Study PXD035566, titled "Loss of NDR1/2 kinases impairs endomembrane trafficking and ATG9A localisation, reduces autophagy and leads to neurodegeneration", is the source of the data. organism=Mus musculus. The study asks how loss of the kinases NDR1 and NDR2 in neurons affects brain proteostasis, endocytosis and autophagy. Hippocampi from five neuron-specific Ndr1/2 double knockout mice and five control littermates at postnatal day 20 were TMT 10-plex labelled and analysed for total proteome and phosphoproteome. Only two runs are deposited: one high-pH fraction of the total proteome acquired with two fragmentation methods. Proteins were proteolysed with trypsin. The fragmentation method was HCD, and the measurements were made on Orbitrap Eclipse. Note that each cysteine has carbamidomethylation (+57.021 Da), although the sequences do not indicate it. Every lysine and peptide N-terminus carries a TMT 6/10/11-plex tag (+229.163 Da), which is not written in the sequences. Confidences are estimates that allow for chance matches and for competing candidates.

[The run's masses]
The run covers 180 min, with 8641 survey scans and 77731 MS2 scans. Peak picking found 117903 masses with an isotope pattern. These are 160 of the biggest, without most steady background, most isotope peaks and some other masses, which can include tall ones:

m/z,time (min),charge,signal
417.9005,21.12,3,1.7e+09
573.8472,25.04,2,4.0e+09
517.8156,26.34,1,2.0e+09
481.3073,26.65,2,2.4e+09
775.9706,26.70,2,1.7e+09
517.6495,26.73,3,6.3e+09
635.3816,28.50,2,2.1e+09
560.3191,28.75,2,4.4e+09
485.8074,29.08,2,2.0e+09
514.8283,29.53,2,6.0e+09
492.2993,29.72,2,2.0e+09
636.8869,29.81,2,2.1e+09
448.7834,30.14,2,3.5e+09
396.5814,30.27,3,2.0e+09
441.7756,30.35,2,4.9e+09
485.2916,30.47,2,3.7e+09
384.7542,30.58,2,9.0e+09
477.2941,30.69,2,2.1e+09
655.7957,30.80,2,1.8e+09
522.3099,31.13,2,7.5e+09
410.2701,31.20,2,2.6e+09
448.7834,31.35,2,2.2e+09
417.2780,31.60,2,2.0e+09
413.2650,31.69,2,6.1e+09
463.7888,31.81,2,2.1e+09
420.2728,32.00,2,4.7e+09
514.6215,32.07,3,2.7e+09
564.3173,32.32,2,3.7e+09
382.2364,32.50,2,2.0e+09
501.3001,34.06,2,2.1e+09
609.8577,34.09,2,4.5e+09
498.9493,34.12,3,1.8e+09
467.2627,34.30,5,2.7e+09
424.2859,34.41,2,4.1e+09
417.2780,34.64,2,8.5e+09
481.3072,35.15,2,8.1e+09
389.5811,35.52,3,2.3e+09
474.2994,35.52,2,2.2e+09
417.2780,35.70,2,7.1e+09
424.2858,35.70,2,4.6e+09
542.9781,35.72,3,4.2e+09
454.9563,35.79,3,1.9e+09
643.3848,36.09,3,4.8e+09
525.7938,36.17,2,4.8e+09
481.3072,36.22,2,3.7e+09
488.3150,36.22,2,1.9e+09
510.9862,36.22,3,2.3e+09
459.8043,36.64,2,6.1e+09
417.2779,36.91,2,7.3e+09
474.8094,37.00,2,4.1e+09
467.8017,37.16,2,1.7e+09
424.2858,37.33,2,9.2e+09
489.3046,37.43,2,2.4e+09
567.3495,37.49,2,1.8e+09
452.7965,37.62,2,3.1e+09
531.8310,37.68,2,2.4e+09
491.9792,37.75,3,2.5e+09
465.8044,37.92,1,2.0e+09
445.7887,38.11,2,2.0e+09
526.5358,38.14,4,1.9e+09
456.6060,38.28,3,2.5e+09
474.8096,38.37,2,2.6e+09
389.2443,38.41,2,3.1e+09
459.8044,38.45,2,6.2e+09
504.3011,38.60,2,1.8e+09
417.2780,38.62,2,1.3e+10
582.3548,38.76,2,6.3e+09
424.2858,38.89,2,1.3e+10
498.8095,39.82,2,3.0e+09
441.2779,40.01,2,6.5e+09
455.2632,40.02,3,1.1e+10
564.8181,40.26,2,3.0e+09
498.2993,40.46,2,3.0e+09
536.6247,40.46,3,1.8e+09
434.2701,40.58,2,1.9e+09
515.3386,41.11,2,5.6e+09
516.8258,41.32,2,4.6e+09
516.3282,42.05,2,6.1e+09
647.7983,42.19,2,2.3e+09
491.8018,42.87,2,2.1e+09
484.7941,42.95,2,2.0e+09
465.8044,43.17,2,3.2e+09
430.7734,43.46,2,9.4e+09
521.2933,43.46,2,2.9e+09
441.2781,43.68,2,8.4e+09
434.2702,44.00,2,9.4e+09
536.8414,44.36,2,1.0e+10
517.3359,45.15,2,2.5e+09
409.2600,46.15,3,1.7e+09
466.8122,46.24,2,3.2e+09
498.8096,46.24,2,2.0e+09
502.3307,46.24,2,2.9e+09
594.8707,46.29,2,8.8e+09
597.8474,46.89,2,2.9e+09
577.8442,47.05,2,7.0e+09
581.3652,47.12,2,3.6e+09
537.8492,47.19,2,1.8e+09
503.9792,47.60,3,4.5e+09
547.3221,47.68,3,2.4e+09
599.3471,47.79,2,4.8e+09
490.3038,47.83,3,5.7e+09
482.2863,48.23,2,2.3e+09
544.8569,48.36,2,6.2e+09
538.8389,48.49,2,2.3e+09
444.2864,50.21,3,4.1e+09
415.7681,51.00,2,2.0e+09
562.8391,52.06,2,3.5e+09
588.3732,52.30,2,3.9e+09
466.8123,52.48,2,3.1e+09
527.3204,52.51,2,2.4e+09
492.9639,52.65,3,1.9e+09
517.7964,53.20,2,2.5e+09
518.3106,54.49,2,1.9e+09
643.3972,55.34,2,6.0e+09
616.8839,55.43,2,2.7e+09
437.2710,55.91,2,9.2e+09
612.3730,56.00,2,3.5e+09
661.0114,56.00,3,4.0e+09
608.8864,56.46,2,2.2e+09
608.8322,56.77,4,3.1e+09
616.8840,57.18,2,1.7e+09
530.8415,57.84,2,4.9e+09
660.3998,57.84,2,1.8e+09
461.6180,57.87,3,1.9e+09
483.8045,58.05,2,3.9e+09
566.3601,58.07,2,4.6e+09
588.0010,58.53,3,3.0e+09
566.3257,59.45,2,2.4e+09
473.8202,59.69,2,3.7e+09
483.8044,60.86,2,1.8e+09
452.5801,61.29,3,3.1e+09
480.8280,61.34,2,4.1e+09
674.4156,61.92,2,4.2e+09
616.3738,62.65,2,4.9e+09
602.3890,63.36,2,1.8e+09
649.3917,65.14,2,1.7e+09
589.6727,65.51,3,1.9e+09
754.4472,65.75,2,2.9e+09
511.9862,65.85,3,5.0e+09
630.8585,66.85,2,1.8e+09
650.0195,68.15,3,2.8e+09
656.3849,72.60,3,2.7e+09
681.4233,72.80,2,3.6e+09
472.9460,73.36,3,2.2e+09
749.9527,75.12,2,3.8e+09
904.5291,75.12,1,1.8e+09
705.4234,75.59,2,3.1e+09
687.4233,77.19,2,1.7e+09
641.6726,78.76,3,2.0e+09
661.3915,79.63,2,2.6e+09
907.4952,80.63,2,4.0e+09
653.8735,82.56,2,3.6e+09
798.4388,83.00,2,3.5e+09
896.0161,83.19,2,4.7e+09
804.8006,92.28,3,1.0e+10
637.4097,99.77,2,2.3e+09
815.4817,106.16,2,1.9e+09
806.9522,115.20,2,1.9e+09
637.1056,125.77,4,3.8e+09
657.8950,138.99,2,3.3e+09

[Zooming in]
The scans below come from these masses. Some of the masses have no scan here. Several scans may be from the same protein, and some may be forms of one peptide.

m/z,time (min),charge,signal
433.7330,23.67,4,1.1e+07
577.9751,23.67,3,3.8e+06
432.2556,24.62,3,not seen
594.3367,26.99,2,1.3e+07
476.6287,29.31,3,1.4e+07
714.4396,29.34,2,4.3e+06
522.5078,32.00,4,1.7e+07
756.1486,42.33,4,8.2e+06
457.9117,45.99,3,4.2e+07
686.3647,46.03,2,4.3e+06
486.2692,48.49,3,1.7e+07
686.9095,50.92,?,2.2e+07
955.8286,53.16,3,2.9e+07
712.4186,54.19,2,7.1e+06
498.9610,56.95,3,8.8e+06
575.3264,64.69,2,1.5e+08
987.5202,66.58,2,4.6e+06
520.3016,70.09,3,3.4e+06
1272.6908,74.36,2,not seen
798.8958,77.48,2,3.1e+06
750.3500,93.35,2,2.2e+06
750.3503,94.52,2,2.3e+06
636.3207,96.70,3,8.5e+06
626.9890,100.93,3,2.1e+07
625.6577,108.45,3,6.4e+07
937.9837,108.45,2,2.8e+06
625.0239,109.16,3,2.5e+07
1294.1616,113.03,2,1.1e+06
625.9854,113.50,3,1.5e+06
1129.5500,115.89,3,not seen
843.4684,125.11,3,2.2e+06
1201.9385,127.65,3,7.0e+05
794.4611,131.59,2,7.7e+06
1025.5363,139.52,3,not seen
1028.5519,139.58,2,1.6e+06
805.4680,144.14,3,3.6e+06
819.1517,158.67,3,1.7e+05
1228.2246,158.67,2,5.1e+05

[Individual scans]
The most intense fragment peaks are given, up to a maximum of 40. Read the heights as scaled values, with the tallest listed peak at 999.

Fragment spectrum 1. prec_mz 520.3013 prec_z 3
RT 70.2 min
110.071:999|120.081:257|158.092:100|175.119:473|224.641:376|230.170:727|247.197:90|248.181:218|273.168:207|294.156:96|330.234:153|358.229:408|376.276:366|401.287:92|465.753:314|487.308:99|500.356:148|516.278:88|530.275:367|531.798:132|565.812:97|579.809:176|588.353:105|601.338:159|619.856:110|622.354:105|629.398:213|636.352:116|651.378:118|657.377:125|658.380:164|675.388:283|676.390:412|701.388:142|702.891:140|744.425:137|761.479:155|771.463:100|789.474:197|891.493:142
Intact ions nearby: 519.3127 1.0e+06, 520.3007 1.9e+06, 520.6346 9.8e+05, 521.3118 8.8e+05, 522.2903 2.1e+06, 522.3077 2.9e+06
Match: QPGRFDEVLIR
Estimated confidence: 0.99
Protein: Unconventional myosin-Ic (Myo1c, Q9WTI7)
Ions assigned: 120.081 is immonium F; 158.092 is y1-NH3; 175.119 is y1; 230.170 is intact tag; 330.234 is a1; 358.229 is b1; 401.287 is y3; 465.753 is b6++; 500.356 is y4; 530.275 is b7++; 579.809 is b8++; 601.338 is y10++; 629.398 is y5; 636.352 is b9++; 651.378 is b4-NH3; 744.425 is y6; 891.493 is y7

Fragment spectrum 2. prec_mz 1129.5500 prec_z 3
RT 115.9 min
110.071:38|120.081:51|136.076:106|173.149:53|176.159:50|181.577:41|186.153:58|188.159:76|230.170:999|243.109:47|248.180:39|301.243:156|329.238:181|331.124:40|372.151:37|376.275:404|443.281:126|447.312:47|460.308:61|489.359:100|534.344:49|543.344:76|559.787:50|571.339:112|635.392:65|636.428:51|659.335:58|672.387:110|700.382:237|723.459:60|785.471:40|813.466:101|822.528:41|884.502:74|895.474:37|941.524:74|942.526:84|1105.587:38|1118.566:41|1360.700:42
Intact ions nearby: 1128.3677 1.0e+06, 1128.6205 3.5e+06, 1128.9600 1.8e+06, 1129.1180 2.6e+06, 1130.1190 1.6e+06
Match: RM[+15.9949]VEYEEAQAYADDNSLLFMETSAK via the M+1 peak
Estimated confidence: 0.55
Protein: Ras-related protein Rab-5B (Rab5b, P61021), if the peptide is right
Ions assigned: 120.081 is immonium F; 136.076 is immonium Y; 230.170 is intact tag; 376.275 is y1; 447.312 is y2; 534.344 is y3; 635.392 is y4; 895.474 is y6; 1118.566 is b7-CH4SO

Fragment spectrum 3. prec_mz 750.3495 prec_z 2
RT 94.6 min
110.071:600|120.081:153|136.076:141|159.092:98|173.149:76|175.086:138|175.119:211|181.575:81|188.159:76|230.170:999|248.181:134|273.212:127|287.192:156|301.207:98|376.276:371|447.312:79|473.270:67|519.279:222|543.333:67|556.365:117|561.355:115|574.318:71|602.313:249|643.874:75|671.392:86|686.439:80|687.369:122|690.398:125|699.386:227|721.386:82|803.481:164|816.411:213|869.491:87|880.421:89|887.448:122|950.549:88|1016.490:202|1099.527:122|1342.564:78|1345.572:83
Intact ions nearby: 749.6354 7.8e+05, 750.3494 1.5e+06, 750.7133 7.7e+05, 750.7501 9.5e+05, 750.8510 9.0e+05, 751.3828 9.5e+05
Match: GWEFM[+15.9949]WNER
Estimated confidence: 0.98
Protein: Creatine kinase U-type, mitochondrial (Ckmt1, P30275) (or a close relative)
Ions assigned: 120.081 is immonium F; 159.092 is immonium W; 175.119 is y1; 230.170 is intact tag; 287.192 is b1; 473.270 is b2; 574.318 is a3; 602.313 is b3
Probably mixed in: GMTPAEAEM[+15.9949]HFLENAK, 3+, precursor 750.71. Ions: 376.276 is y1; 447.312 is y2; 519.279 is b3; 561.355 is y3; 687.369 is b5; 690.398 is y4; 803.481 is y5; 816.411 is b6; 887.448 is b7; 950.549 is y6; 1016.490 is b8

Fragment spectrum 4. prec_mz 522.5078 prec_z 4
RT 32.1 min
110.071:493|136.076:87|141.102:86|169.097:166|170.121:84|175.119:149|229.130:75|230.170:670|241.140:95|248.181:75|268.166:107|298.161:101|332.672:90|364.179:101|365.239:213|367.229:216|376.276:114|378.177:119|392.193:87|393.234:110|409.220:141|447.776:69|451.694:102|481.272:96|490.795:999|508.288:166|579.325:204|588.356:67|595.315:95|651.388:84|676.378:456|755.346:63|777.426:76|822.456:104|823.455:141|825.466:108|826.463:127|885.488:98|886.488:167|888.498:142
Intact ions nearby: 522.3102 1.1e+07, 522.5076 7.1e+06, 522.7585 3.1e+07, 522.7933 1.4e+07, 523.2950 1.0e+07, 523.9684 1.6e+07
Match: HNNCM[+15.9949]ASHLTPAVYAR
Estimated confidence: 0.99
Protein: Creatine kinase U-type, mitochondrial (Ckmt1, P30275)
Ions assigned: 110.071 is immonium H; 136.076 is immonium Y; 141.102 is PA-CO internal; 169.097 is PA internal; 175.119 is y1; 229.130 is y2-NH3; 230.170 is intact tag; 241.140 is b2++; 268.166 is PAV internal; 298.161 is b3++; 367.229 is b1; 378.177 is b4++; 392.193 is y3-NH3; 409.220 is y3; 451.694 is b5++; 481.272 is b2; 508.288 is y4; 579.325 is y5; 595.315 is b3; 676.378 is y6; 755.346 is b4; 777.426 is y7

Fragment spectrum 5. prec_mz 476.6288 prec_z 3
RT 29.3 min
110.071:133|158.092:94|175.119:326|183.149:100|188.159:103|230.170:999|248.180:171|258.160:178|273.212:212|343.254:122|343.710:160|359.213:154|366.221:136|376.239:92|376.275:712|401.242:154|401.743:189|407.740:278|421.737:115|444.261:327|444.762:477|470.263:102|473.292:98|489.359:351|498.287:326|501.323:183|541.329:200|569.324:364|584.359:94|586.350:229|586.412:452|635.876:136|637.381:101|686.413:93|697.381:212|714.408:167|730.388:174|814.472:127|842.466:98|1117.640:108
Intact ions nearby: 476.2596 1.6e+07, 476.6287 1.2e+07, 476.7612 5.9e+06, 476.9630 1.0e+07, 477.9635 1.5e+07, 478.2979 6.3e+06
Match: ERAQQPLK
Estimated confidence: 0.99
Protein: Chromogranin-A (Chga, P26339)
Ions assigned: 230.170 is intact tag; 258.160 is b2++; 359.213 is b1; 376.275 is y1; 421.737 is b5++; 470.263 is b6++; 489.359 is y2; 498.287 is b2-NH3; 569.324 is b3-NH3; 586.350 is b3; 586.412 is y3; 686.413 is a4; 697.381 is b4-NH3; 714.408 is b4; 814.472 is a5; 842.466 is b5

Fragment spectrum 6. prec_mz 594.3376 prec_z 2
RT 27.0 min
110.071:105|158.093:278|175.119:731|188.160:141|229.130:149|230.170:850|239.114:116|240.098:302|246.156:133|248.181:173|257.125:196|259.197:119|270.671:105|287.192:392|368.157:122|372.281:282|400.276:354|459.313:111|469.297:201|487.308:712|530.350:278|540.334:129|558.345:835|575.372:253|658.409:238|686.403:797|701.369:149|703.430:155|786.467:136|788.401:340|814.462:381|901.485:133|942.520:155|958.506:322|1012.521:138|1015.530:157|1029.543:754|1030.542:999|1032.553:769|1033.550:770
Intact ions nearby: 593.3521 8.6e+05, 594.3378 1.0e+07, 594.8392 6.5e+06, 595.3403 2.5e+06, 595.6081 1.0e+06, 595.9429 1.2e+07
Match: GLSAQQQAR
Estimated confidence: 0.99
Protein: Chromogranin-A (Chga, P26339)
Ions assigned: 158.093 is y1-NH3; 175.119 is y1; 229.130 is y2-NH3; 230.170 is intact tag; 246.156 is y2; 257.125 is QQ internal; 259.197 is a1; 287.192 is b1; 372.281 is a2; 400.276 is b2; 459.313 is a3; 469.297 is b3-H2O; 487.308 is b3; 530.350 is a4; 540.334 is b4-H2O; 558.345 is b4; 658.409 is a5; 686.403 is b5; 701.369 is y6; 786.467 is a6; 788.401 is y7; 814.462 is b6; 901.485 is y8; 942.520 is b7

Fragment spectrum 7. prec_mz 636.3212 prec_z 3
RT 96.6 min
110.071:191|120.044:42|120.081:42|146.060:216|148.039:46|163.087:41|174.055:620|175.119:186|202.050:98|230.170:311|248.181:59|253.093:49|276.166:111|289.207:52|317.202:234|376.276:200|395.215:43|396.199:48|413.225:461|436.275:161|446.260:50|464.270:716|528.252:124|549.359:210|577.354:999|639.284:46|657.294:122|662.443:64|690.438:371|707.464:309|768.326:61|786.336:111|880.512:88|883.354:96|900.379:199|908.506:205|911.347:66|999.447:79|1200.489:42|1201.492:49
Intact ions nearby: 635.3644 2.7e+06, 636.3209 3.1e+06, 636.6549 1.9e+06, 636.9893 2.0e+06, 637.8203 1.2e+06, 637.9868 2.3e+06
Match: SFLIW[+31.9898]VNEEDHTR
Estimated confidence: 0.90
Protein: Creatine kinase U-type, mitochondrial (Ckmt1, P30275)
Ions assigned: 110.071 is immonium H; 120.081 is immonium F; 175.119 is y1; 230.170 is intact tag; 253.093 is DH internal; 276.166 is y2; 289.207 is a1; 317.202 is b1; 395.215 is y3-H2O; 396.199 is y3-NH3; 413.225 is y3; 436.275 is a2; 446.260 is b2-H2O; 464.270 is b2; 528.252 is y4; 549.359 is a3; 577.354 is b3; 639.284 is y5-H2O; 657.294 is y5; 662.443 is a4; 690.438 is b4; 768.326 is y6-H2O; 786.336 is y6; 880.512 is a5; 883.354 is y7-NH3; 900.379 is y7; 908.506 is b5; 999.447 is y8; 1200.489 is y9-NH3; 1201.492 is y9-NH3 isotope

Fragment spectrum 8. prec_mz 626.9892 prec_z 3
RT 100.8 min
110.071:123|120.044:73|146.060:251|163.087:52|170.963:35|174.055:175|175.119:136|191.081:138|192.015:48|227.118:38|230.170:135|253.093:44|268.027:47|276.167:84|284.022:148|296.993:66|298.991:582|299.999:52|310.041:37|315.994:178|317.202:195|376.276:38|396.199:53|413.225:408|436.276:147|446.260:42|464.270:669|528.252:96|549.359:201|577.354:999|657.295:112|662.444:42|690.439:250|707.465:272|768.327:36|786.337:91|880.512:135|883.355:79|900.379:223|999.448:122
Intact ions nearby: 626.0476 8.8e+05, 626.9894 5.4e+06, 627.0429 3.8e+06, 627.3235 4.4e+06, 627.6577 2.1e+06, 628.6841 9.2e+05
Against scan 7, this peptide measures about 28.00 Da lighter. The peaks in common include scan 7's y1, y2, y3, y4, y5, y6, y7 and y8. Shifted by that mass: scan 7's b5 to 880.512.
Match: SFLIW[+3.9949]VNEEDHTR
Estimated confidence: 0.90
Protein: Creatine kinase U-type, mitochondrial (Ckmt1, P30275)
Ions assigned: 110.071 is immonium H; 175.119 is y1; 230.170 is intact tag; 253.093 is DH internal; 276.167 is y2; 317.202 is b1; 396.199 is y3-NH3; 413.225 is y3; 436.276 is a2; 446.260 is b2-H2O; 464.270 is b2; 528.252 is y4; 549.359 is a3; 577.354 is b3; 657.295 is y5; 662.444 is a4; 690.439 is b4; 768.327 is y6-H2O; 786.337 is y6; 880.512 is b5; 883.355 is y7-NH3; 900.379 is y7; 999.448 is y8

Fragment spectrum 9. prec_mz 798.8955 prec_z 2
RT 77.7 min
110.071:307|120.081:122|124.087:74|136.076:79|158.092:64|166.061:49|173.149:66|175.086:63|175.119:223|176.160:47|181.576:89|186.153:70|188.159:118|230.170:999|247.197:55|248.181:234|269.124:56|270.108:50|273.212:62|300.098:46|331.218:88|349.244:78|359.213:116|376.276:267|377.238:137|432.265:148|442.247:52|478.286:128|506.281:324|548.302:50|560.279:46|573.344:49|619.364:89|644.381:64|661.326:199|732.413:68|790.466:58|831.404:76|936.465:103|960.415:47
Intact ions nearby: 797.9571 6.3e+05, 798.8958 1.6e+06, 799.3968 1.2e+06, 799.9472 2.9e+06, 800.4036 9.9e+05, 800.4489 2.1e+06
Match: FEIW[+15.9949]DTAGQER
Estimated confidence: 0.75
Protein: Ras-related protein Rab-5B (Rab5b, P61021) (or a close relative), if the peptide is right
Ions assigned: 120.081 is immonium F; 158.092 is y1-NH3; 175.119 is y1; 230.170 is intact tag; 349.244 is a1; 377.238 is b1; 478.286 is a2; 506.281 is b2; 560.279 is y5; 619.364 is b3; 661.326 is y6; 936.465 is b5; 960.415 is y8-H2O

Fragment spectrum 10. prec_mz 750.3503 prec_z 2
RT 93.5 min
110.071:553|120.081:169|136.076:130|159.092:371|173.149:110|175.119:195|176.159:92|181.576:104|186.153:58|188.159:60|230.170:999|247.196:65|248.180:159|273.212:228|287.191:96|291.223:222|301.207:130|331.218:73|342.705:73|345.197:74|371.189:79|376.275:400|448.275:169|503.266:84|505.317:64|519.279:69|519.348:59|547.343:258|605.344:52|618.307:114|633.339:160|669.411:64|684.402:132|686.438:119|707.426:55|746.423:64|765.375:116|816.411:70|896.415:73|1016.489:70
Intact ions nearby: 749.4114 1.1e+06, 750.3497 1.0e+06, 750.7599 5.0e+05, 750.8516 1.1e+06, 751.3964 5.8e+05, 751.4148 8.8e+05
Match: GW[+15.9949]EFMWNER
Estimated confidence: 0.70
Protein: Creatine kinase U-type, mitochondrial (Ckmt1, P30275) (or a close relative), if the peptide is right
Ions assigned: 120.081 is immonium F; 159.092 is immonium W; 175.119 is y1; 230.170 is intact tag; 287.191 is b1; 618.307 is b3; 765.375 is b4; 896.415 is b5

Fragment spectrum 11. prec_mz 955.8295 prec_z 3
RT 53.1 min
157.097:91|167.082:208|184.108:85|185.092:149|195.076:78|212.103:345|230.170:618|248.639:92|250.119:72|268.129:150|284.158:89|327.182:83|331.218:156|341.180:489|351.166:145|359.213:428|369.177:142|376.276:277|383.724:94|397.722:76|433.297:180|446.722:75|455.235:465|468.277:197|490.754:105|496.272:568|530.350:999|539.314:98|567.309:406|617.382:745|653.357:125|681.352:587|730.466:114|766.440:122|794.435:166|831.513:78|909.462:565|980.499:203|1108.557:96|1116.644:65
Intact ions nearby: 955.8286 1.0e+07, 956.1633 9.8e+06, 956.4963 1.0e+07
Match: EHANIDAQSGSQAPNPSTTISPGK
Estimated confidence: 0.99
Protein: NAD-dependent protein deacetylase sirtuin-2 (Sirt2, Q8VDQ8)
Ions assigned: 157.097 is PS-CO internal; 167.082 is PS-H2O internal; 184.108 is PN-CO internal; 185.092 is PS internal; 212.103 is PN internal; 230.170 is intact tag; 248.639 is b2++; 284.158 is b3++; 331.218 is a1; 341.180 is b4++; 359.213 is b1; 376.276 is y1; 397.722 is b5++; 433.297 is y2; 446.722 is b6-NH3++; 455.235 is b6++; 468.277 is a2; 490.754 is b7++; 496.272 is b2; 530.350 is y3; 539.314 is a3; 567.309 is b3; 617.382 is y4; 653.357 is a4; 681.352 is b4; 730.466 is y5; 766.440 is a5; 794.435 is b5; 831.513 is y6; 909.462 is b6; 980.499 is b7; 1108.557 is b8; 1116.644 is y9

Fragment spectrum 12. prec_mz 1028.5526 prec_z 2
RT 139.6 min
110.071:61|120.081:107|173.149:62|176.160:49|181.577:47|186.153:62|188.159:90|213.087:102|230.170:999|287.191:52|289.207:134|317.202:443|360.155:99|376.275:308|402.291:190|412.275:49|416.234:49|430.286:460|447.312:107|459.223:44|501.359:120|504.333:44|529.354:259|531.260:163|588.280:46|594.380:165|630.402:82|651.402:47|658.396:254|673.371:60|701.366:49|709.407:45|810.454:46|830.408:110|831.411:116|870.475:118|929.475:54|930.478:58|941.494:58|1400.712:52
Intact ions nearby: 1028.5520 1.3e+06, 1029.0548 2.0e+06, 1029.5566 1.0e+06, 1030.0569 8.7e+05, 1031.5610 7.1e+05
Match: GEDGLEVLSFEFQK
Estimated confidence: 0.99
Protein: Endoplasmic reticulum transmembrane helix translocase (Atp13a1, Q9EPE9)
Ions assigned: 120.081 is immonium F; 230.170 is intact tag; 287.191 is b1; 376.275 is y1; 416.234 is b2; 504.333 is y2; 531.260 is b3; 588.280 is b4; 651.402 is y3; 673.371 is a5; 701.366 is b5; 830.408 is b6; 831.411 is b6 isotope; 929.475 is b7; 930.478 is b7 isotope

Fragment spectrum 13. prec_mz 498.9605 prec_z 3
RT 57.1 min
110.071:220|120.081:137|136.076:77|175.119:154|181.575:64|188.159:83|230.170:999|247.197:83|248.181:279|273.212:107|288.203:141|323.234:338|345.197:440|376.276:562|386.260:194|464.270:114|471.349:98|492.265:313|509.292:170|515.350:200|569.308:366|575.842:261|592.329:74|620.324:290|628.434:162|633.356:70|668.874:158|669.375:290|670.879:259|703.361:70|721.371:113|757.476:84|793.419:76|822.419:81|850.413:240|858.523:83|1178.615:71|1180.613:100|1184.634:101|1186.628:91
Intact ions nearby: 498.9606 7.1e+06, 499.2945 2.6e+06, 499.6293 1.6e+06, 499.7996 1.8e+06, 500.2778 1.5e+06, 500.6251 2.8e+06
Match: DFQTELRK
Estimated confidence: 0.99
Protein: Ubiquitin-associated domain-containing protein 1 (Ubac1, Q8VDI7)
Ions assigned: 120.081 is immonium F; 230.170 is intact tag; 323.234 is y3++; 345.197 is b1; 376.276 is y1; 464.270 is a2; 492.265 is b2; 515.350 is y2-NH3; 575.842 is y7++; 592.329 is a3; 620.324 is b3; 628.434 is y3-NH3; 703.361 is b4-H2O; 721.371 is b4; 757.476 is y4-NH3; 822.419 is a5; 850.413 is b5; 858.523 is y5-NH3

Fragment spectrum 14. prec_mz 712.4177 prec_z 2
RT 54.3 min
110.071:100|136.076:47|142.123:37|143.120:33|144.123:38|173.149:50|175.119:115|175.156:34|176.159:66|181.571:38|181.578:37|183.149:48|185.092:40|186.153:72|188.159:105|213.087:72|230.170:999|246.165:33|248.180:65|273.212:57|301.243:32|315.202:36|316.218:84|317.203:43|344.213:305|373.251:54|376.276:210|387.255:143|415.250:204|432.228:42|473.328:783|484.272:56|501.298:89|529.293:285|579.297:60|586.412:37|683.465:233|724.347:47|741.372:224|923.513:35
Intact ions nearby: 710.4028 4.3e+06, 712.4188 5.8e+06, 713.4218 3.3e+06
Match: NANPDPLPK
Estimated confidence: 0.99
Protein: Voltage-dependent P/Q-type calcium channel subunit alpha-1A (Cacna1a, P97445)
Ions assigned: 185.092 is PD-CO internal; 213.087 is PD internal; 230.170 is intact tag; 316.218 is a1; 344.213 is b1; 376.276 is y1; 387.255 is a2; 415.250 is b2; 473.328 is y2; 501.298 is a3; 529.293 is b3; 586.412 is y3; 683.465 is y4; 724.347 is b5-NH3; 741.372 is b5

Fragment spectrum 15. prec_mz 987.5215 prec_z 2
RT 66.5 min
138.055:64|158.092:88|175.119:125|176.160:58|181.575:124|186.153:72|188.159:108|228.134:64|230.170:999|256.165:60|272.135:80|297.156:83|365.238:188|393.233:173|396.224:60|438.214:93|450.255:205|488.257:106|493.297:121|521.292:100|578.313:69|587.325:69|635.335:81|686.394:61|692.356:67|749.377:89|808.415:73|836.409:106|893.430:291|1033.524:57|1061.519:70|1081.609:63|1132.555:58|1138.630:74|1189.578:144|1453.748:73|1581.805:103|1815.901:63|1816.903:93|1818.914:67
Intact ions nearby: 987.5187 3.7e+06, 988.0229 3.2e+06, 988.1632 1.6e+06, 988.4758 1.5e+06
Match: YGAGGGGSGPAAGVVVGAAGGR
Estimated confidence: 0.99
Protein: Voltage-dependent P/Q-type calcium channel subunit alpha-1A (Cacna1a, P97445)
Ions assigned: 158.092 is y1-NH3; 175.119 is y1; 228.134 is AGV internal; 230.170 is intact tag; 256.165 is GVV internal; 272.135 is y3-NH3; 297.156 is GPAA internal; 365.238 is a1; 393.233 is b1; 396.224 is PAAGV internal; 450.255 is b2; 488.257 is y6; 493.297 is a3; 521.292 is b3; 578.313 is b4; 587.325 is y7; 635.335 is b5; 686.394 is y8; 692.356 is b6; 749.377 is b7; 808.415 is a8; 836.409 is b8; 893.430 is b9; 1033.524 is a11; 1061.519 is b11; 1081.609 is y13; 1132.555 is b12; 1138.630 is y14; 1189.578 is b13; 1453.748 is y19; 1581.805 is y21

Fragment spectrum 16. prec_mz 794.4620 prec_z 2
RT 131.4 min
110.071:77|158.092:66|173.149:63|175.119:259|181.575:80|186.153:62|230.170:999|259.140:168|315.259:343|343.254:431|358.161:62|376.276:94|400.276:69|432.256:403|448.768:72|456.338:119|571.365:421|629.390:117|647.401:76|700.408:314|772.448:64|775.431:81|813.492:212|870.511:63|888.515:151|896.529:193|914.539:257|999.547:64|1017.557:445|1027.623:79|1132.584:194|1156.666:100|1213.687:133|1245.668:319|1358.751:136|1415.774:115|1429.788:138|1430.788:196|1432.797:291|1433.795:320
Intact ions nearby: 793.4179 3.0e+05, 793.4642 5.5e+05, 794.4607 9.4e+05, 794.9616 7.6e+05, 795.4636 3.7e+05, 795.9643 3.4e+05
Match: LLDELTLEGVTR
Estimated confidence: 0.99
Protein: NAD-dependent protein deacetylase sirtuin-2 (Sirt2, Q8VDQ8)
Ions assigned: 158.092 is y1-NH3; 175.119 is y1; 230.170 is intact tag; 259.140 is y2-NH3; 315.259 is a1; 343.254 is b1; 358.161 is LDE internal; 432.256 is y4; 456.338 is b2; 571.365 is b3; 700.408 is b4; 775.431 is y7; 813.492 is b5; 870.511 is y8-H2O; 888.515 is y8; 896.529 is b6-H2O; 914.539 is b6; 999.547 is y9-H2O; 1017.557 is y9; 1027.623 is b7; 1132.584 is y10; 1156.666 is b8; 1213.687 is b9; 1245.668 is y11

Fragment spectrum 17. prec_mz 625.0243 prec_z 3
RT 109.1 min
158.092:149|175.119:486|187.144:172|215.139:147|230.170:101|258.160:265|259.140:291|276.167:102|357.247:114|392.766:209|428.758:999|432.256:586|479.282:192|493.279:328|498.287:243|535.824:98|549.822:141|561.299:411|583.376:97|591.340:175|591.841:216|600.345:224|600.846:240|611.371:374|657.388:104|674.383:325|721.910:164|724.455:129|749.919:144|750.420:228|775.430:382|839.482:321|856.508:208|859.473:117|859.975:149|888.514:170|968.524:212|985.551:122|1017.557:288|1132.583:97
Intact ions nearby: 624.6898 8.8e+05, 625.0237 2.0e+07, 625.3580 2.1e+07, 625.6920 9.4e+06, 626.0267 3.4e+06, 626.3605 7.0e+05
Compared with scan 16, the neutral mass is about 285.14 Da heavier. The peaks in common include that scan's y1, y4, y7, y8, y9 and y10. Shifted by that mass: that scan's b3 to 856.508 (b5 here), b4 to 985.551 (b6 here).
Match: ERLLDELTLEGVTR
Estimated confidence: 0.99
Protein: NAD-dependent protein deacetylase sirtuin-2 (Sirt2, Q8VDQ8)
Ions assigned: 158.092 is y1-NH3; 175.119 is y1; 187.144 is LT-CO internal; 215.139 is LT internal; 230.170 is intact tag; 258.160 is b2++; 259.140 is y2-NH3; 276.167 is y2; 428.758 is b5++; 432.256 is y4; 493.279 is b6++; 498.287 is b2-NH3; 549.822 is b7++; 561.299 is y5; 591.340 is b8-H2O++; 591.841 is b8-H2O++ isotope; 600.345 is b8++; 600.846 is b8++ isotope; 611.371 is b3-NH3; 674.383 is y6; 724.455 is b4-NH3; 749.919 is b11++; 750.420 is b11++ isotope; 775.430 is y7; 839.482 is b5-NH3; 856.508 is b5; 888.514 is y8; 968.524 is b6-NH3; 985.551 is b6; 1017.557 is y9; 1132.583 is y10

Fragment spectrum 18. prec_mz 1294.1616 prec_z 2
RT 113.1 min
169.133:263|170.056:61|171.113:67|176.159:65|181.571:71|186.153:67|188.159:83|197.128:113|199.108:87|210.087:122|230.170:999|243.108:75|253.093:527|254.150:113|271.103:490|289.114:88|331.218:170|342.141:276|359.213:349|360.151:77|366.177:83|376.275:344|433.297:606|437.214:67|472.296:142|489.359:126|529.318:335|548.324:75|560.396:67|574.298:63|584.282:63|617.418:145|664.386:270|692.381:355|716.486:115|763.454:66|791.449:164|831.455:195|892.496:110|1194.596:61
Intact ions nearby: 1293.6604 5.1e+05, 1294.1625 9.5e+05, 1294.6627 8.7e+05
Match: ELGYVTLM[+15.9949]CGDGTNDVGALK
Estimated confidence: 0.99
Protein: Endoplasmic reticulum transmembrane helix translocase (Atp13a1, Q9EPE9)
Ions assigned: 230.170 is intact tag; 331.218 is a1; 359.213 is b1; 376.275 is y1; 472.296 is b2; 489.359 is y2; 529.318 is b3; 560.396 is y3; 617.418 is y4; 664.386 is a4; 692.381 is b4; 716.486 is y5; 763.454 is a5; 791.449 is b5; 892.496 is b6

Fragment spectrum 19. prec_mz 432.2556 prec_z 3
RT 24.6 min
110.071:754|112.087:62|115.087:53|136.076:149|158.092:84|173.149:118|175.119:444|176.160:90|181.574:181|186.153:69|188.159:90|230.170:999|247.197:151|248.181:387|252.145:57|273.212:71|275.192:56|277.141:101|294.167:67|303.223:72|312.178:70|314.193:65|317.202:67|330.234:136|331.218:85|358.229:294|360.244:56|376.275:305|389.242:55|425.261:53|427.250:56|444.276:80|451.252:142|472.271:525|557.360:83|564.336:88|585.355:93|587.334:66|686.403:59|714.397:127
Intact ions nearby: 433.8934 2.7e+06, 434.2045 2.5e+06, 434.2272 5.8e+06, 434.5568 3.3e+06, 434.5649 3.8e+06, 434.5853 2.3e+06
Match: QNLEIHRR
Estimated confidence: 0.99
Protein: RNA-binding protein 10 (Rbm10, Q99KG3)
Ions assigned: 110.071 is immonium H; 112.087 is immonium R-NH3; 158.092 is y1-NH3; 175.119 is y1; 230.170 is intact tag; 294.167 is HR internal; 314.193 is y2-NH3; 330.234 is a1; 331.218 is y2; 358.229 is b1; 444.276 is a2; 451.252 is y3-NH3; 472.271 is b2; 557.360 is a3; 564.336 is y4-NH3; 585.355 is b3; 686.403 is a4; 714.397 is b4

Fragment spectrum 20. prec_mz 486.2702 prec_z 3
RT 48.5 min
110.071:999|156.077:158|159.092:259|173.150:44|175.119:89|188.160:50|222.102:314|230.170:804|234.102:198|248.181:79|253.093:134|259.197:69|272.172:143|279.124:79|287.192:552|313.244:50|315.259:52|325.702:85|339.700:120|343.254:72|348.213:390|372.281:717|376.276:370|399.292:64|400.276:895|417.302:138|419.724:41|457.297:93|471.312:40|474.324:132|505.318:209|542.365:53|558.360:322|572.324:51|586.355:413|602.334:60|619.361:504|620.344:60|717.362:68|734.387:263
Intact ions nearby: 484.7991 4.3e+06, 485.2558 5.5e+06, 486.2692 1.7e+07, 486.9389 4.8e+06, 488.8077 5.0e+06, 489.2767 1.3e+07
Match: GIWHN[+0.9840]NEK
Estimated confidence: 0.95
Protein: Creatine kinase U-type, mitochondrial (Ckmt1, P30275)
Ions assigned: 110.071 is immonium H; 159.092 is immonium W; 230.170 is intact tag; 253.093 is HN[+0.9840] internal; 259.197 is a1; 287.192 is b1; 372.281 is a2; 376.276 is y1; 400.276 is b2; 419.724 is b5++; 505.318 is y2; 558.360 is a3; 586.355 is b3; 602.334 is y3-NH3; 619.361 is y3; 717.362 is y4-NH3; 734.387 is y4

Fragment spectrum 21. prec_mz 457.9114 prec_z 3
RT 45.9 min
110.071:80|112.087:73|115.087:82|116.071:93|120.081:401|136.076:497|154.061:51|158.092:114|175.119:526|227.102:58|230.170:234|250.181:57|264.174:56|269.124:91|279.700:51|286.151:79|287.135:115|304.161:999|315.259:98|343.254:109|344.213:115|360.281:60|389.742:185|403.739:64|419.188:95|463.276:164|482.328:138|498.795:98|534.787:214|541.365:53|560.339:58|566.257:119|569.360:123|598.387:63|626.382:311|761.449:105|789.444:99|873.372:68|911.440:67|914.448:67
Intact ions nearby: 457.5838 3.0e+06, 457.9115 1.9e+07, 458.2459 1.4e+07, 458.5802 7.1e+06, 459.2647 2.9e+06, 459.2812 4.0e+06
Match: IRSGYFDER
Estimated confidence: 0.99
Protein: Creatine kinase U-type, mitochondrial (Ckmt1, P30275)
Ions assigned: 112.087 is immonium R-NH3; 120.081 is immonium F; 136.076 is immonium Y; 158.092 is y1-NH3; 175.119 is y1; 230.170 is intact tag; 250.181 is b2++; 286.151 is y2-H2O; 287.135 is y2-NH3; 304.161 is y2; 315.259 is a1; 343.254 is b1; 403.739 is b5++; 419.188 is y3; 482.328 is b2-NH3; 534.787 is b7++; 566.257 is y4; 569.360 is b3-NH3; 626.382 is b4-NH3; 789.444 is b5-NH3; 873.372 is y7

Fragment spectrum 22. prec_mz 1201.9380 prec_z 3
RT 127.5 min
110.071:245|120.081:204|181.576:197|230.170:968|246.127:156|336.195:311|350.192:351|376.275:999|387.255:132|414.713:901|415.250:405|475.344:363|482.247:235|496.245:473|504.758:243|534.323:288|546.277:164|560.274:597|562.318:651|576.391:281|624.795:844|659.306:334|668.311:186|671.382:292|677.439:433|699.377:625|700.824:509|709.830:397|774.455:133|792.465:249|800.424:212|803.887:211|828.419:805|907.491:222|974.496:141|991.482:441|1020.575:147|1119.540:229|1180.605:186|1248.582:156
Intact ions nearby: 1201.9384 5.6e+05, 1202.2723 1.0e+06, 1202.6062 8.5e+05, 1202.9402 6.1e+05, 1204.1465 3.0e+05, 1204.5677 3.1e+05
Match: GQFHEYQESTIGAAFLTQSVCLDDTTVK
Estimated confidence: 0.99
Protein: Ras-related protein Rab-5B (Rab5b, P61021)
Ions assigned: 110.071 is immonium H; 120.081 is immonium F; 230.170 is intact tag; 350.192 is b4++; 376.275 is y1; 387.255 is a2; 414.713 is b5++; 415.250 is b2; 475.344 is y2; 496.245 is b6++; 534.323 is a3; 560.274 is b7++; 562.318 is b3; 576.391 is y3; 624.795 is b8++; 659.306 is b9-H2O++; 668.311 is b9++; 671.382 is a4; 677.439 is y4; 699.377 is b4; 709.830 is b10-H2O++; 774.455 is y5-H2O; 792.465 is y5; 800.424 is a5; 803.887 is b12++; 828.419 is b5; 907.491 is y6; 991.482 is b6; 1020.575 is y7; 1119.540 is b7; 1180.605 is y8; 1248.582 is b8

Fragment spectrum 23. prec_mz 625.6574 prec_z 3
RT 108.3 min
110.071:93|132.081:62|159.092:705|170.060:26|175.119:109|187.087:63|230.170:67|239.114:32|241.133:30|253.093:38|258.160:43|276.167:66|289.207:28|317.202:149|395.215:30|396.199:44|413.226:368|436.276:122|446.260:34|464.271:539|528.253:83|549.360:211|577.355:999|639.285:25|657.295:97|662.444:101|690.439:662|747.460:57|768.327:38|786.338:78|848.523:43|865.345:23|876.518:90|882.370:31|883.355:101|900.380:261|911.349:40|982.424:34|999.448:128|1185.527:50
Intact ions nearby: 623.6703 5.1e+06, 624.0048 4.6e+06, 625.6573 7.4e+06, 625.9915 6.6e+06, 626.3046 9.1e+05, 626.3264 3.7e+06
Compared with scan 8, the neutral mass is about 4.00 Da lighter. The peaks in common include scan 8's y1, y2, y3, y4, y5, y6, y7 and y8. Shifted by that mass: that scan's b5 to 876.518.
Match: SFLIWVNEEDHTR
Estimated confidence: 0.99
Protein: Creatine kinase U-type, mitochondrial (Ckmt1, P30275)
Ions assigned: 110.071 is immonium H; 159.092 is immonium W; 175.119 is y1; 230.170 is intact tag; 239.114 is HT internal; 253.093 is DH internal; 276.167 is y2; 289.207 is a1; 317.202 is b1; 395.215 is y3-H2O; 396.199 is y3-NH3; 413.226 is y3; 436.276 is a2; 446.260 is b2-H2O; 464.271 is b2; 528.253 is y4; 549.360 is a3; 577.355 is b3; 639.285 is y5-H2O; 657.295 is y5; 662.444 is a4; 690.439 is b4; 768.327 is y6-H2O; 786.338 is y6; 848.523 is a5; 876.518 is b5; 882.370 is y7-H2O; 883.355 is y7-NH3; 900.380 is y7; 982.424 is y8-NH3; 999.448 is y8; 1185.527 is y9

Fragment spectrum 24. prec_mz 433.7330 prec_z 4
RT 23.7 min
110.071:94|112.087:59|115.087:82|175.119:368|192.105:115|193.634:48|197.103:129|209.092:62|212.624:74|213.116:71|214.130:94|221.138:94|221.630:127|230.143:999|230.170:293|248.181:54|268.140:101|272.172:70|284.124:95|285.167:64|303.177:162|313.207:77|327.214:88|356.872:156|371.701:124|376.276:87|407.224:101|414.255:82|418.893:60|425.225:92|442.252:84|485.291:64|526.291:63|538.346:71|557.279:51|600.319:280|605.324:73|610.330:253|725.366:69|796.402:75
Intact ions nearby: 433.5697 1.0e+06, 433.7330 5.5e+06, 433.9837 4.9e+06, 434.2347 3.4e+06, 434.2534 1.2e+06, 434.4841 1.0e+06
Match: M[+15.9949]TADGRLPADQRR
Estimated confidence: 0.99
Protein: Mitochondrial 2-oxoglutarate/malate carrier protein (Slc25a11, Q9CR62)
Ions assigned: 112.087 is immonium R-NH3; 175.119 is y1; 192.105 is y4+++; 214.130 is GR internal; 221.630 is y3-NH3++; 230.143 is y3++; 230.170 is intact tag; 284.124 is PAD internal; 285.167 is QR internal; 313.207 is y2-H2O; 327.214 is GRL internal; 356.872 is y9+++; 371.701 is y6++; 414.255 is b2-CH4SO; 418.893 is y11+++; 442.252 is y3-NH3; 485.291 is b3-CH4SO; 526.291 is y9-NH3++; 557.279 is y4-NH3; 600.319 is b4-CH4SO; 725.366 is y6-NH3

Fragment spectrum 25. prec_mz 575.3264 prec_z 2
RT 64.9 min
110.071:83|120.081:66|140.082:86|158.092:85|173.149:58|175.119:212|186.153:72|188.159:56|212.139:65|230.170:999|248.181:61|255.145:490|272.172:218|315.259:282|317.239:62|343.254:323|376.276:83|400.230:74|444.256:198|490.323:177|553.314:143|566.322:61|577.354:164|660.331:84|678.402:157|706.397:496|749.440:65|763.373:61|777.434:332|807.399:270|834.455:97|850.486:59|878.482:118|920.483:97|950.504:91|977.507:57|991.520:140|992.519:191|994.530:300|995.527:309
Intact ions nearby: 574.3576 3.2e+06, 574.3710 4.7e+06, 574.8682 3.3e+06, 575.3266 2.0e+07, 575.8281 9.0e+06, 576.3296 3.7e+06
Match: IFSEATPR
Estimated confidence: 0.99
Protein: NAD-dependent protein deacetylase sirtuin-2 (Sirt2, Q8VDQ8)
Ions assigned: 120.081 is immonium F; 158.092 is y1-NH3; 175.119 is y1; 230.170 is intact tag; 255.145 is y2-NH3; 272.172 is y2; 315.259 is a1; 343.254 is b1; 444.256 is y4; 490.323 is b2; 566.322 is p-H2O++; 577.354 is b3; 660.331 is y6; 678.402 is a4; 706.397 is b4; 749.440 is a5; 777.434 is b5; 807.399 is y7; 850.486 is a6; 878.482 is b6

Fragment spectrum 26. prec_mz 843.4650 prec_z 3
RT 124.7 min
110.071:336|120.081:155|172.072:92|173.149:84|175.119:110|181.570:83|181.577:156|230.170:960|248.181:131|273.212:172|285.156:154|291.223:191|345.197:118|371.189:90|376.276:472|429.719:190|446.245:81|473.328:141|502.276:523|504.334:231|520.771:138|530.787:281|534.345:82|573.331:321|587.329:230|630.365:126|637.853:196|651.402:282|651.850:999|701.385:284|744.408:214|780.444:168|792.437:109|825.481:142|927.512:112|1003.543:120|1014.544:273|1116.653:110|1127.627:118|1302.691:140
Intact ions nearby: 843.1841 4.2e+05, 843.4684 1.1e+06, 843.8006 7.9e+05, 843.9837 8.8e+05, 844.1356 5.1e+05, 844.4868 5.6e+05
Compared with scan 12, the neutral mass is about 472.28 Da heavier. The peaks in common include that scan's y1, y2 and y3. Shifted by that mass: scan 12's b3 to 1003.543 (b5 here), b6 to 1302.691 (b8 here).
Match: DKGEDGLEVLSFEFQK
Estimated confidence: 0.99
Protein: Endoplasmic reticulum transmembrane helix translocase (Atp13a1, Q9EPE9)
Ions assigned: 120.081 is immonium F; 230.170 is intact tag; 345.197 is b1; 376.276 is y1; 502.276 is b5++; 504.334 is y2; 530.787 is b6++; 587.329 is b7++; 651.402 is y3; 651.850 is b8++; 701.385 is b9++; 780.444 is y4; 792.437 is b11-H2O++; 927.512 is y5; 1003.543 is b5; 1014.544 is y6; 1127.627 is y7; 1302.691 is b8

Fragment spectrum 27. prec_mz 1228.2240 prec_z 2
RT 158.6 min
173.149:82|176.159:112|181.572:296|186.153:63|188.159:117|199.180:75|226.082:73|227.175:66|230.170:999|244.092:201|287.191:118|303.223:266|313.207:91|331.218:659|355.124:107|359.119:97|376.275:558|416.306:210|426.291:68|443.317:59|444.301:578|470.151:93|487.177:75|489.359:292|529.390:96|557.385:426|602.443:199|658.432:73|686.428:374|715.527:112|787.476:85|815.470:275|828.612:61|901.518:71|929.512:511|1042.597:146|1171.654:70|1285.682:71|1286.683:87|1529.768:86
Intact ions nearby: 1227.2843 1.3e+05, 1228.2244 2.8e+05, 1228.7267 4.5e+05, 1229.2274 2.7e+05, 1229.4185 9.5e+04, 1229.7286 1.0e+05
Match: TILEENIQDQDVLLLIK
Estimated confidence: 0.99
Protein: Ubiquitin-associated domain-containing protein 1 (Ubac1, Q8VDI7)
Ions assigned: 199.180 is IL-CO internal; 226.082 is EN-H2O internal; 227.175 is IL internal; 230.170 is intact tag; 244.092 is EN internal; 303.223 is a1; 331.218 is b1; 359.119 is DQD internal; 376.275 is y1; 416.306 is a2; 426.291 is b2-H2O; 444.301 is b2; 487.177 is QDQD internal; 489.359 is y2; 529.390 is a3; 557.385 is b3; 602.443 is y3; 658.432 is a4; 686.428 is b4; 715.527 is y4; 787.476 is a5; 815.470 is b5; 828.612 is y5; 901.518 is a6; 929.512 is b6; 1042.597 is b7; 1285.682 is b9; 1286.683 is b9 isotope

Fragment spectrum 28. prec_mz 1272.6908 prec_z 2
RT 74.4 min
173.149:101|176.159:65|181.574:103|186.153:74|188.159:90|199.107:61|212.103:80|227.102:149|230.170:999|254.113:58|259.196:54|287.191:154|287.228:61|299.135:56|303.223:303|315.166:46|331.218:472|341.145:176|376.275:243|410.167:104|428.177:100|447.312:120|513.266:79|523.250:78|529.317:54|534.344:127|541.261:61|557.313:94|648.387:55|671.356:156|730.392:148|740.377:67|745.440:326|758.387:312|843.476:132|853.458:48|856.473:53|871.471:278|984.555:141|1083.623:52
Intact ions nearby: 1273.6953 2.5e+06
Match: TPENSLIVTNPSSTQPNSAK via the M+1 peak
Estimated confidence: 0.99
Protein: Voltage-dependent P/Q-type calcium channel subunit alpha-1A (Cacna1a, P97445)
Ions assigned: 199.107 is PE-CO internal; 212.103 is NP internal; 227.102 is PE internal; 230.170 is intact tag; 299.135 is NPS internal; 303.223 is a1; 315.166 is NSL internal; 331.218 is b1; 341.145 is PEN internal; 376.275 is y1; 428.177 is PENS internal; 447.312 is y2; 529.317 is a3; 534.344 is y3; 541.261 is PENSL internal; 557.313 is b3; 648.387 is y4; 671.356 is b4; 730.392 is a5; 740.377 is b5-H2O; 745.440 is y5; 758.387 is b5; 843.476 is a6; 853.458 is b6-H2O; 856.473 is y6-NH3; 871.471 is b6; 984.555 is b7; 1083.623 is b8

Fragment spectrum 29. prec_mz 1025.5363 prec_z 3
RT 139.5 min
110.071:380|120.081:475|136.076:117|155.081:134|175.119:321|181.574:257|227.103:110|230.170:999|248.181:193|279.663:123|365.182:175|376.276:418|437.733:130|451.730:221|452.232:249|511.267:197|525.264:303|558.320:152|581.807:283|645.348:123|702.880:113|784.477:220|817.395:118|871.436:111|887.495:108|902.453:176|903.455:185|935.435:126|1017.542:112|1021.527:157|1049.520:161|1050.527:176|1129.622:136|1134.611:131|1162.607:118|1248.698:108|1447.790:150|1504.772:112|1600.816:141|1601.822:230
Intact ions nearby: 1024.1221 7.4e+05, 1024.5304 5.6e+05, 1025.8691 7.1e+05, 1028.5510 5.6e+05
Match: RGDESQFLLQAPGSTELEELTAQVAR
Estimated confidence: 0.90
Protein: Cilia- and flagella-associated protein 298 (Cfap298, Q8BL95)
Ions assigned: 120.081 is immonium F; 175.119 is y1; 230.170 is intact tag; 279.663 is b3++; 451.730 is b6++; 452.232 is b6++ isotope; 525.264 is b7++; 558.320 is b3; 581.807 is b8++; 887.495 is y8; 902.453 is b6; 903.455 is b6 isotope; 1021.527 is b17-NH3++; 1049.520 is b7; 1050.527 is b7 isotope; 1129.622 is y10; 1134.611 is a8; 1162.607 is b8; 1600.816 is y15; 1601.822 is y15 isotope

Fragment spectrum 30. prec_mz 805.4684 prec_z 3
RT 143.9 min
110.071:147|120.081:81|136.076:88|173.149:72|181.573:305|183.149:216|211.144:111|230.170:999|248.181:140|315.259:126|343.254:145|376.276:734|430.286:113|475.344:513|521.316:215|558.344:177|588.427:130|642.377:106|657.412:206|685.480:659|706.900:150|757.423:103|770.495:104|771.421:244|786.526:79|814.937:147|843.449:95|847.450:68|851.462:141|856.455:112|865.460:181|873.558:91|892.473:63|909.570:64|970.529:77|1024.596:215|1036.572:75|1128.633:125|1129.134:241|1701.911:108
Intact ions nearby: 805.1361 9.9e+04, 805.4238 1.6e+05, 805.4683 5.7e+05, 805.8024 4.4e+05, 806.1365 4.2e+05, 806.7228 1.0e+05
Match: LSQVLRDLEEESTPIVK
Estimated confidence: 0.99
Protein: Endoplasmic reticulum transmembrane helix translocase (Atp13a1, Q9EPE9)
Ions assigned: 183.149 is PI-CO internal; 211.144 is PI internal; 230.170 is intact tag; 315.259 is a1; 343.254 is b1; 376.276 is y1; 430.286 is b2; 475.344 is y2; 521.316 is b7++; 558.344 is b3; 588.427 is y3; 642.377 is b9++; 657.412 is b4; 685.480 is y4; 706.900 is b10++; 770.495 is b5; 771.421 is b11++; 786.526 is y5; 814.937 is b12++; 856.455 is b13-H2O++; 865.460 is b13++; 873.558 is y6; 909.570 is b6-NH3; 970.529 is b15++; 1024.596 is b7-NH3; 1036.572 is y16++

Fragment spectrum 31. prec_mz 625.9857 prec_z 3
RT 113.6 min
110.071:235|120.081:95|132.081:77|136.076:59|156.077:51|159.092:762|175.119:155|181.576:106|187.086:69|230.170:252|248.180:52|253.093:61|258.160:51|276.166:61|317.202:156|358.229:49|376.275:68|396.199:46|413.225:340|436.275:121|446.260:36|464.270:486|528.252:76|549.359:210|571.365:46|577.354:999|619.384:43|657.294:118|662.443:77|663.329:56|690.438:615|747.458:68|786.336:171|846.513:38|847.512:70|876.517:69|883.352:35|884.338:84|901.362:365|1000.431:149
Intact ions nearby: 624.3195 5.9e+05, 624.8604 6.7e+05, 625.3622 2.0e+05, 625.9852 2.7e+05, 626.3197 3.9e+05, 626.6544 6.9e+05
Against scan 23, this peptide measures about 0.98 Da heavier. Shared peaks include scan 23's b4, b5, y1, y2, y3, y4, y5 and y6. Moved by the same mass: that scan's y7 to 901.362, y8 to 1000.431.
Match: SFLIWVN[+0.9840]EEDHTR
Estimated confidence: 0.99
Protein: Creatine kinase U-type, mitochondrial (Ckmt1, P30275)
Ions assigned: 110.071 is immonium H; 120.081 is immonium F; 159.092 is immonium W; 175.119 is y1; 230.170 is intact tag; 253.093 is DH internal; 276.166 is y2; 317.202 is b1; 396.199 is y3-NH3; 413.225 is y3; 436.275 is a2; 446.260 is b2-H2O; 464.270 is b2; 528.252 is y4; 549.359 is a3; 577.354 is b3; 657.294 is y5; 662.443 is a4; 690.438 is b4; 786.336 is y6; 876.517 is b5; 883.352 is y7-H2O; 884.338 is y7-NH3; 901.362 is y7; 1000.431 is y8

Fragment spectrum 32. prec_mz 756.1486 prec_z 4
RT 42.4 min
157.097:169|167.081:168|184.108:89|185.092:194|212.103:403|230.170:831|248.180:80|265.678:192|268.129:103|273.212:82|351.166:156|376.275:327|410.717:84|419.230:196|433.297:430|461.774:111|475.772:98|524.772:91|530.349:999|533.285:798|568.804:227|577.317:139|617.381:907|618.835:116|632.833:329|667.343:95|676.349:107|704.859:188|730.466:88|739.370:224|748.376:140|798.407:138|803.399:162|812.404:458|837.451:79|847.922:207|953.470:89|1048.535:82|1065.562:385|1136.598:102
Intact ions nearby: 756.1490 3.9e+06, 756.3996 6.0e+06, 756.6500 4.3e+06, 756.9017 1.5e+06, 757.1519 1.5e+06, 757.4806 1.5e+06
Against scan 11, the neutral mass is about 156.10 Da heavier. The peaks in common include that scan's y1, y2, y3, y4 and y5. Shifted by that mass, divided by the ion's charge: that scan's b4 to 837.451 (b5 here), b4++ to 419.230 (b5++ here), b5++ to 475.772 (b6++ here), b6 to 1065.562 (b7 here), b6++ to 533.285 (b7++ here).
Match: REHANIDAQSGSQAPNPSTTISPGK
Estimated confidence: 0.99
Protein: NAD-dependent protein deacetylase sirtuin-2 (Sirt2, Q8VDQ8)
Ions assigned: 157.097 is PS-CO internal; 167.081 is PS-H2O internal; 184.108 is PN-CO internal; 185.092 is PS internal; 212.103 is PN internal; 230.170 is intact tag; 265.678 is y3++; 376.275 is y1; 410.717 is b5-NH3++; 419.230 is b5++; 433.297 is y2; 475.772 is b6++; 524.772 is b7-NH3++; 530.349 is y3; 533.285 is b7++; 568.804 is b8++; 617.381 is y4; 632.833 is b9++; 667.343 is b10-H2O++; 676.349 is b10++; 704.859 is b11++; 730.466 is y5; 739.370 is b12-H2O++; 748.376 is b12++; 803.399 is b13-H2O++; 812.404 is b13++; 837.451 is b5; 847.922 is b14++; 953.470 is b16++; 1048.535 is b7-NH3; 1065.562 is b7; 1136.598 is b8

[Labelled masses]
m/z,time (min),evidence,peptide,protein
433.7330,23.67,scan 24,M[+15.9949]TADGRLPADQRR,Slc25a11
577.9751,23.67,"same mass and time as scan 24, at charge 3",M[+15.9949]TADGRLPADQRR,Slc25a11
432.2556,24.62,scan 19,QNLEIHRR,Rbm10
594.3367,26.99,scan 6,GLSAQQQAR,Chga
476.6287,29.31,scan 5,ERAQQPLK,Chga
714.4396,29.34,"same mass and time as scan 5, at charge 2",ERAQQPLK,Chga
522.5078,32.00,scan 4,HNNCM[+15.9949]ASHLTPAVYAR,Ckmt1
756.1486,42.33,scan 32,REHANIDAQSGSQAPNPSTTISPGK,Sirt2
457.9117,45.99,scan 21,IRSGYFDER,Ckmt1
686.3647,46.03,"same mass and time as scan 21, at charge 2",IRSGYFDER,Ckmt1
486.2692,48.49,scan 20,GIWHN[+0.9840]NEK,Ckmt1
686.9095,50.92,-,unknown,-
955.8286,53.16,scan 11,EHANIDAQSGSQAPNPSTTISPGK,Sirt2
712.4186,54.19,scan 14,NANPDPLPK,Cacna1a
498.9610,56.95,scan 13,DFQTELRK,Ubac1
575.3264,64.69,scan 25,IFSEATPR,Sirt2
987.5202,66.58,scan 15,YGAGGGGSGPAAGVVVGAAGGR,Cacna1a
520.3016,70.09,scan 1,QPGRFDEVLIR,Myo1c
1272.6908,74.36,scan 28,TPENSLIVTNPSSTQPNSAK via the M+1 peak,Cacna1a
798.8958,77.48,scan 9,FEIW[+15.9949]DTAGQER (uncertain),"Rab5b (or a close relative), if the peptide is right"
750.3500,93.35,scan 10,GW[+15.9949]EFMWNER (uncertain),"Ckmt1 (or a close relative), if the peptide is right"
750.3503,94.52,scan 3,GWEFM[+15.9949]WNER,Ckmt1 (or a close relative)
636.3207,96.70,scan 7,SFLIW[+31.9898]VNEEDHTR,Ckmt1
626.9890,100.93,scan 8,SFLIW[+3.9949]VNEEDHTR,Ckmt1
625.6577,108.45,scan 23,SFLIWVNEEDHTR,Ckmt1
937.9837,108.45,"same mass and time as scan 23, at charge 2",SFLIWVNEEDHTR,Ckmt1
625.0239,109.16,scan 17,ERLLDELTLEGVTR,Sirt2
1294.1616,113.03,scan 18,ELGYVTLM[+15.9949]CGDGTNDVGALK,Atp13a1
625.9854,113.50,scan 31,SFLIWVN[+0.9840]EEDHTR,Ckmt1
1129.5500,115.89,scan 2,RM[+15.9949]VEYEEAQAYADDNSLLFMETSAK via the M+1 peak (uncertain),"Rab5b, if the peptide is right"
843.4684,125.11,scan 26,DKGEDGLEVLSFEFQK,Atp13a1
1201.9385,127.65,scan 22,GQFHEYQESTIGAAFLTQSVCLDDTTVK,Rab5b
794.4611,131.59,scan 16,LLDELTLEGVTR,Sirt2
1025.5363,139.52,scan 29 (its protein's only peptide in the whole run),RGDESQFLLQAPGSTELEELTAQVAR,Cfap298 (rests on one peptide)
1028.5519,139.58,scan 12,GEDGLEVLSFEFQK,Atp13a1
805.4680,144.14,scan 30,LSQVLRDLEEESTPIVK,Atp13a1
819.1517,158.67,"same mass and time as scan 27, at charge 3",TILEENIQDQDVLLLIK,Ubac1
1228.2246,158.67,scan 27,TILEENIQDQDVLLLIK,Ubac1

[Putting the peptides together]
- Scans 3, 4, 7, 8, 20, 21, 23 and 31: 5 peptides of Creatine kinase U-type, mitochondrial (Ckmt1, P30275). These scans cover residues 60-75, 150-158, 250-270 and 302-310 of its 418 residues. 1 of the peptides could also come from a close relative. Scan 10 may belong here too.
- Scans 5 and 6: 2 peptides of Chromogranin-A (Chga, P26339). These scans cover residues 89-96 and 223-231 of its 463 residues.
- Scans 11, 16, 17, 25 and 32: 5 peptides of NAD-dependent protein deacetylase sirtuin-2 (Sirt2, Q8VDQ8). These scans cover residues 56-69, 213-220 and 347-371 of its 389 residues.
- Scans 12, 18, 26 and 30: 4 peptides of Endoplasmic reticulum transmembrane helix translocase (Atp13a1, Q9EPE9). These scans cover residues 158-173, 851-870 and 930-946 of its 1200 residues.
- Scans 13 and 27: 2 peptides of Ubiquitin-associated domain-containing protein 1 (Ubac1, Q8VDI7). These scans cover residues 77-93 and 147-154 of its 409 residues.
- Scans 14, 15 and 28: 3 peptides of Voltage-dependent P/Q-type calcium channel subunit alpha-1A (Cacna1a, P97445). These scans cover residues 12-33, 1092-1111 and 1140-1148 of its 2368 residues.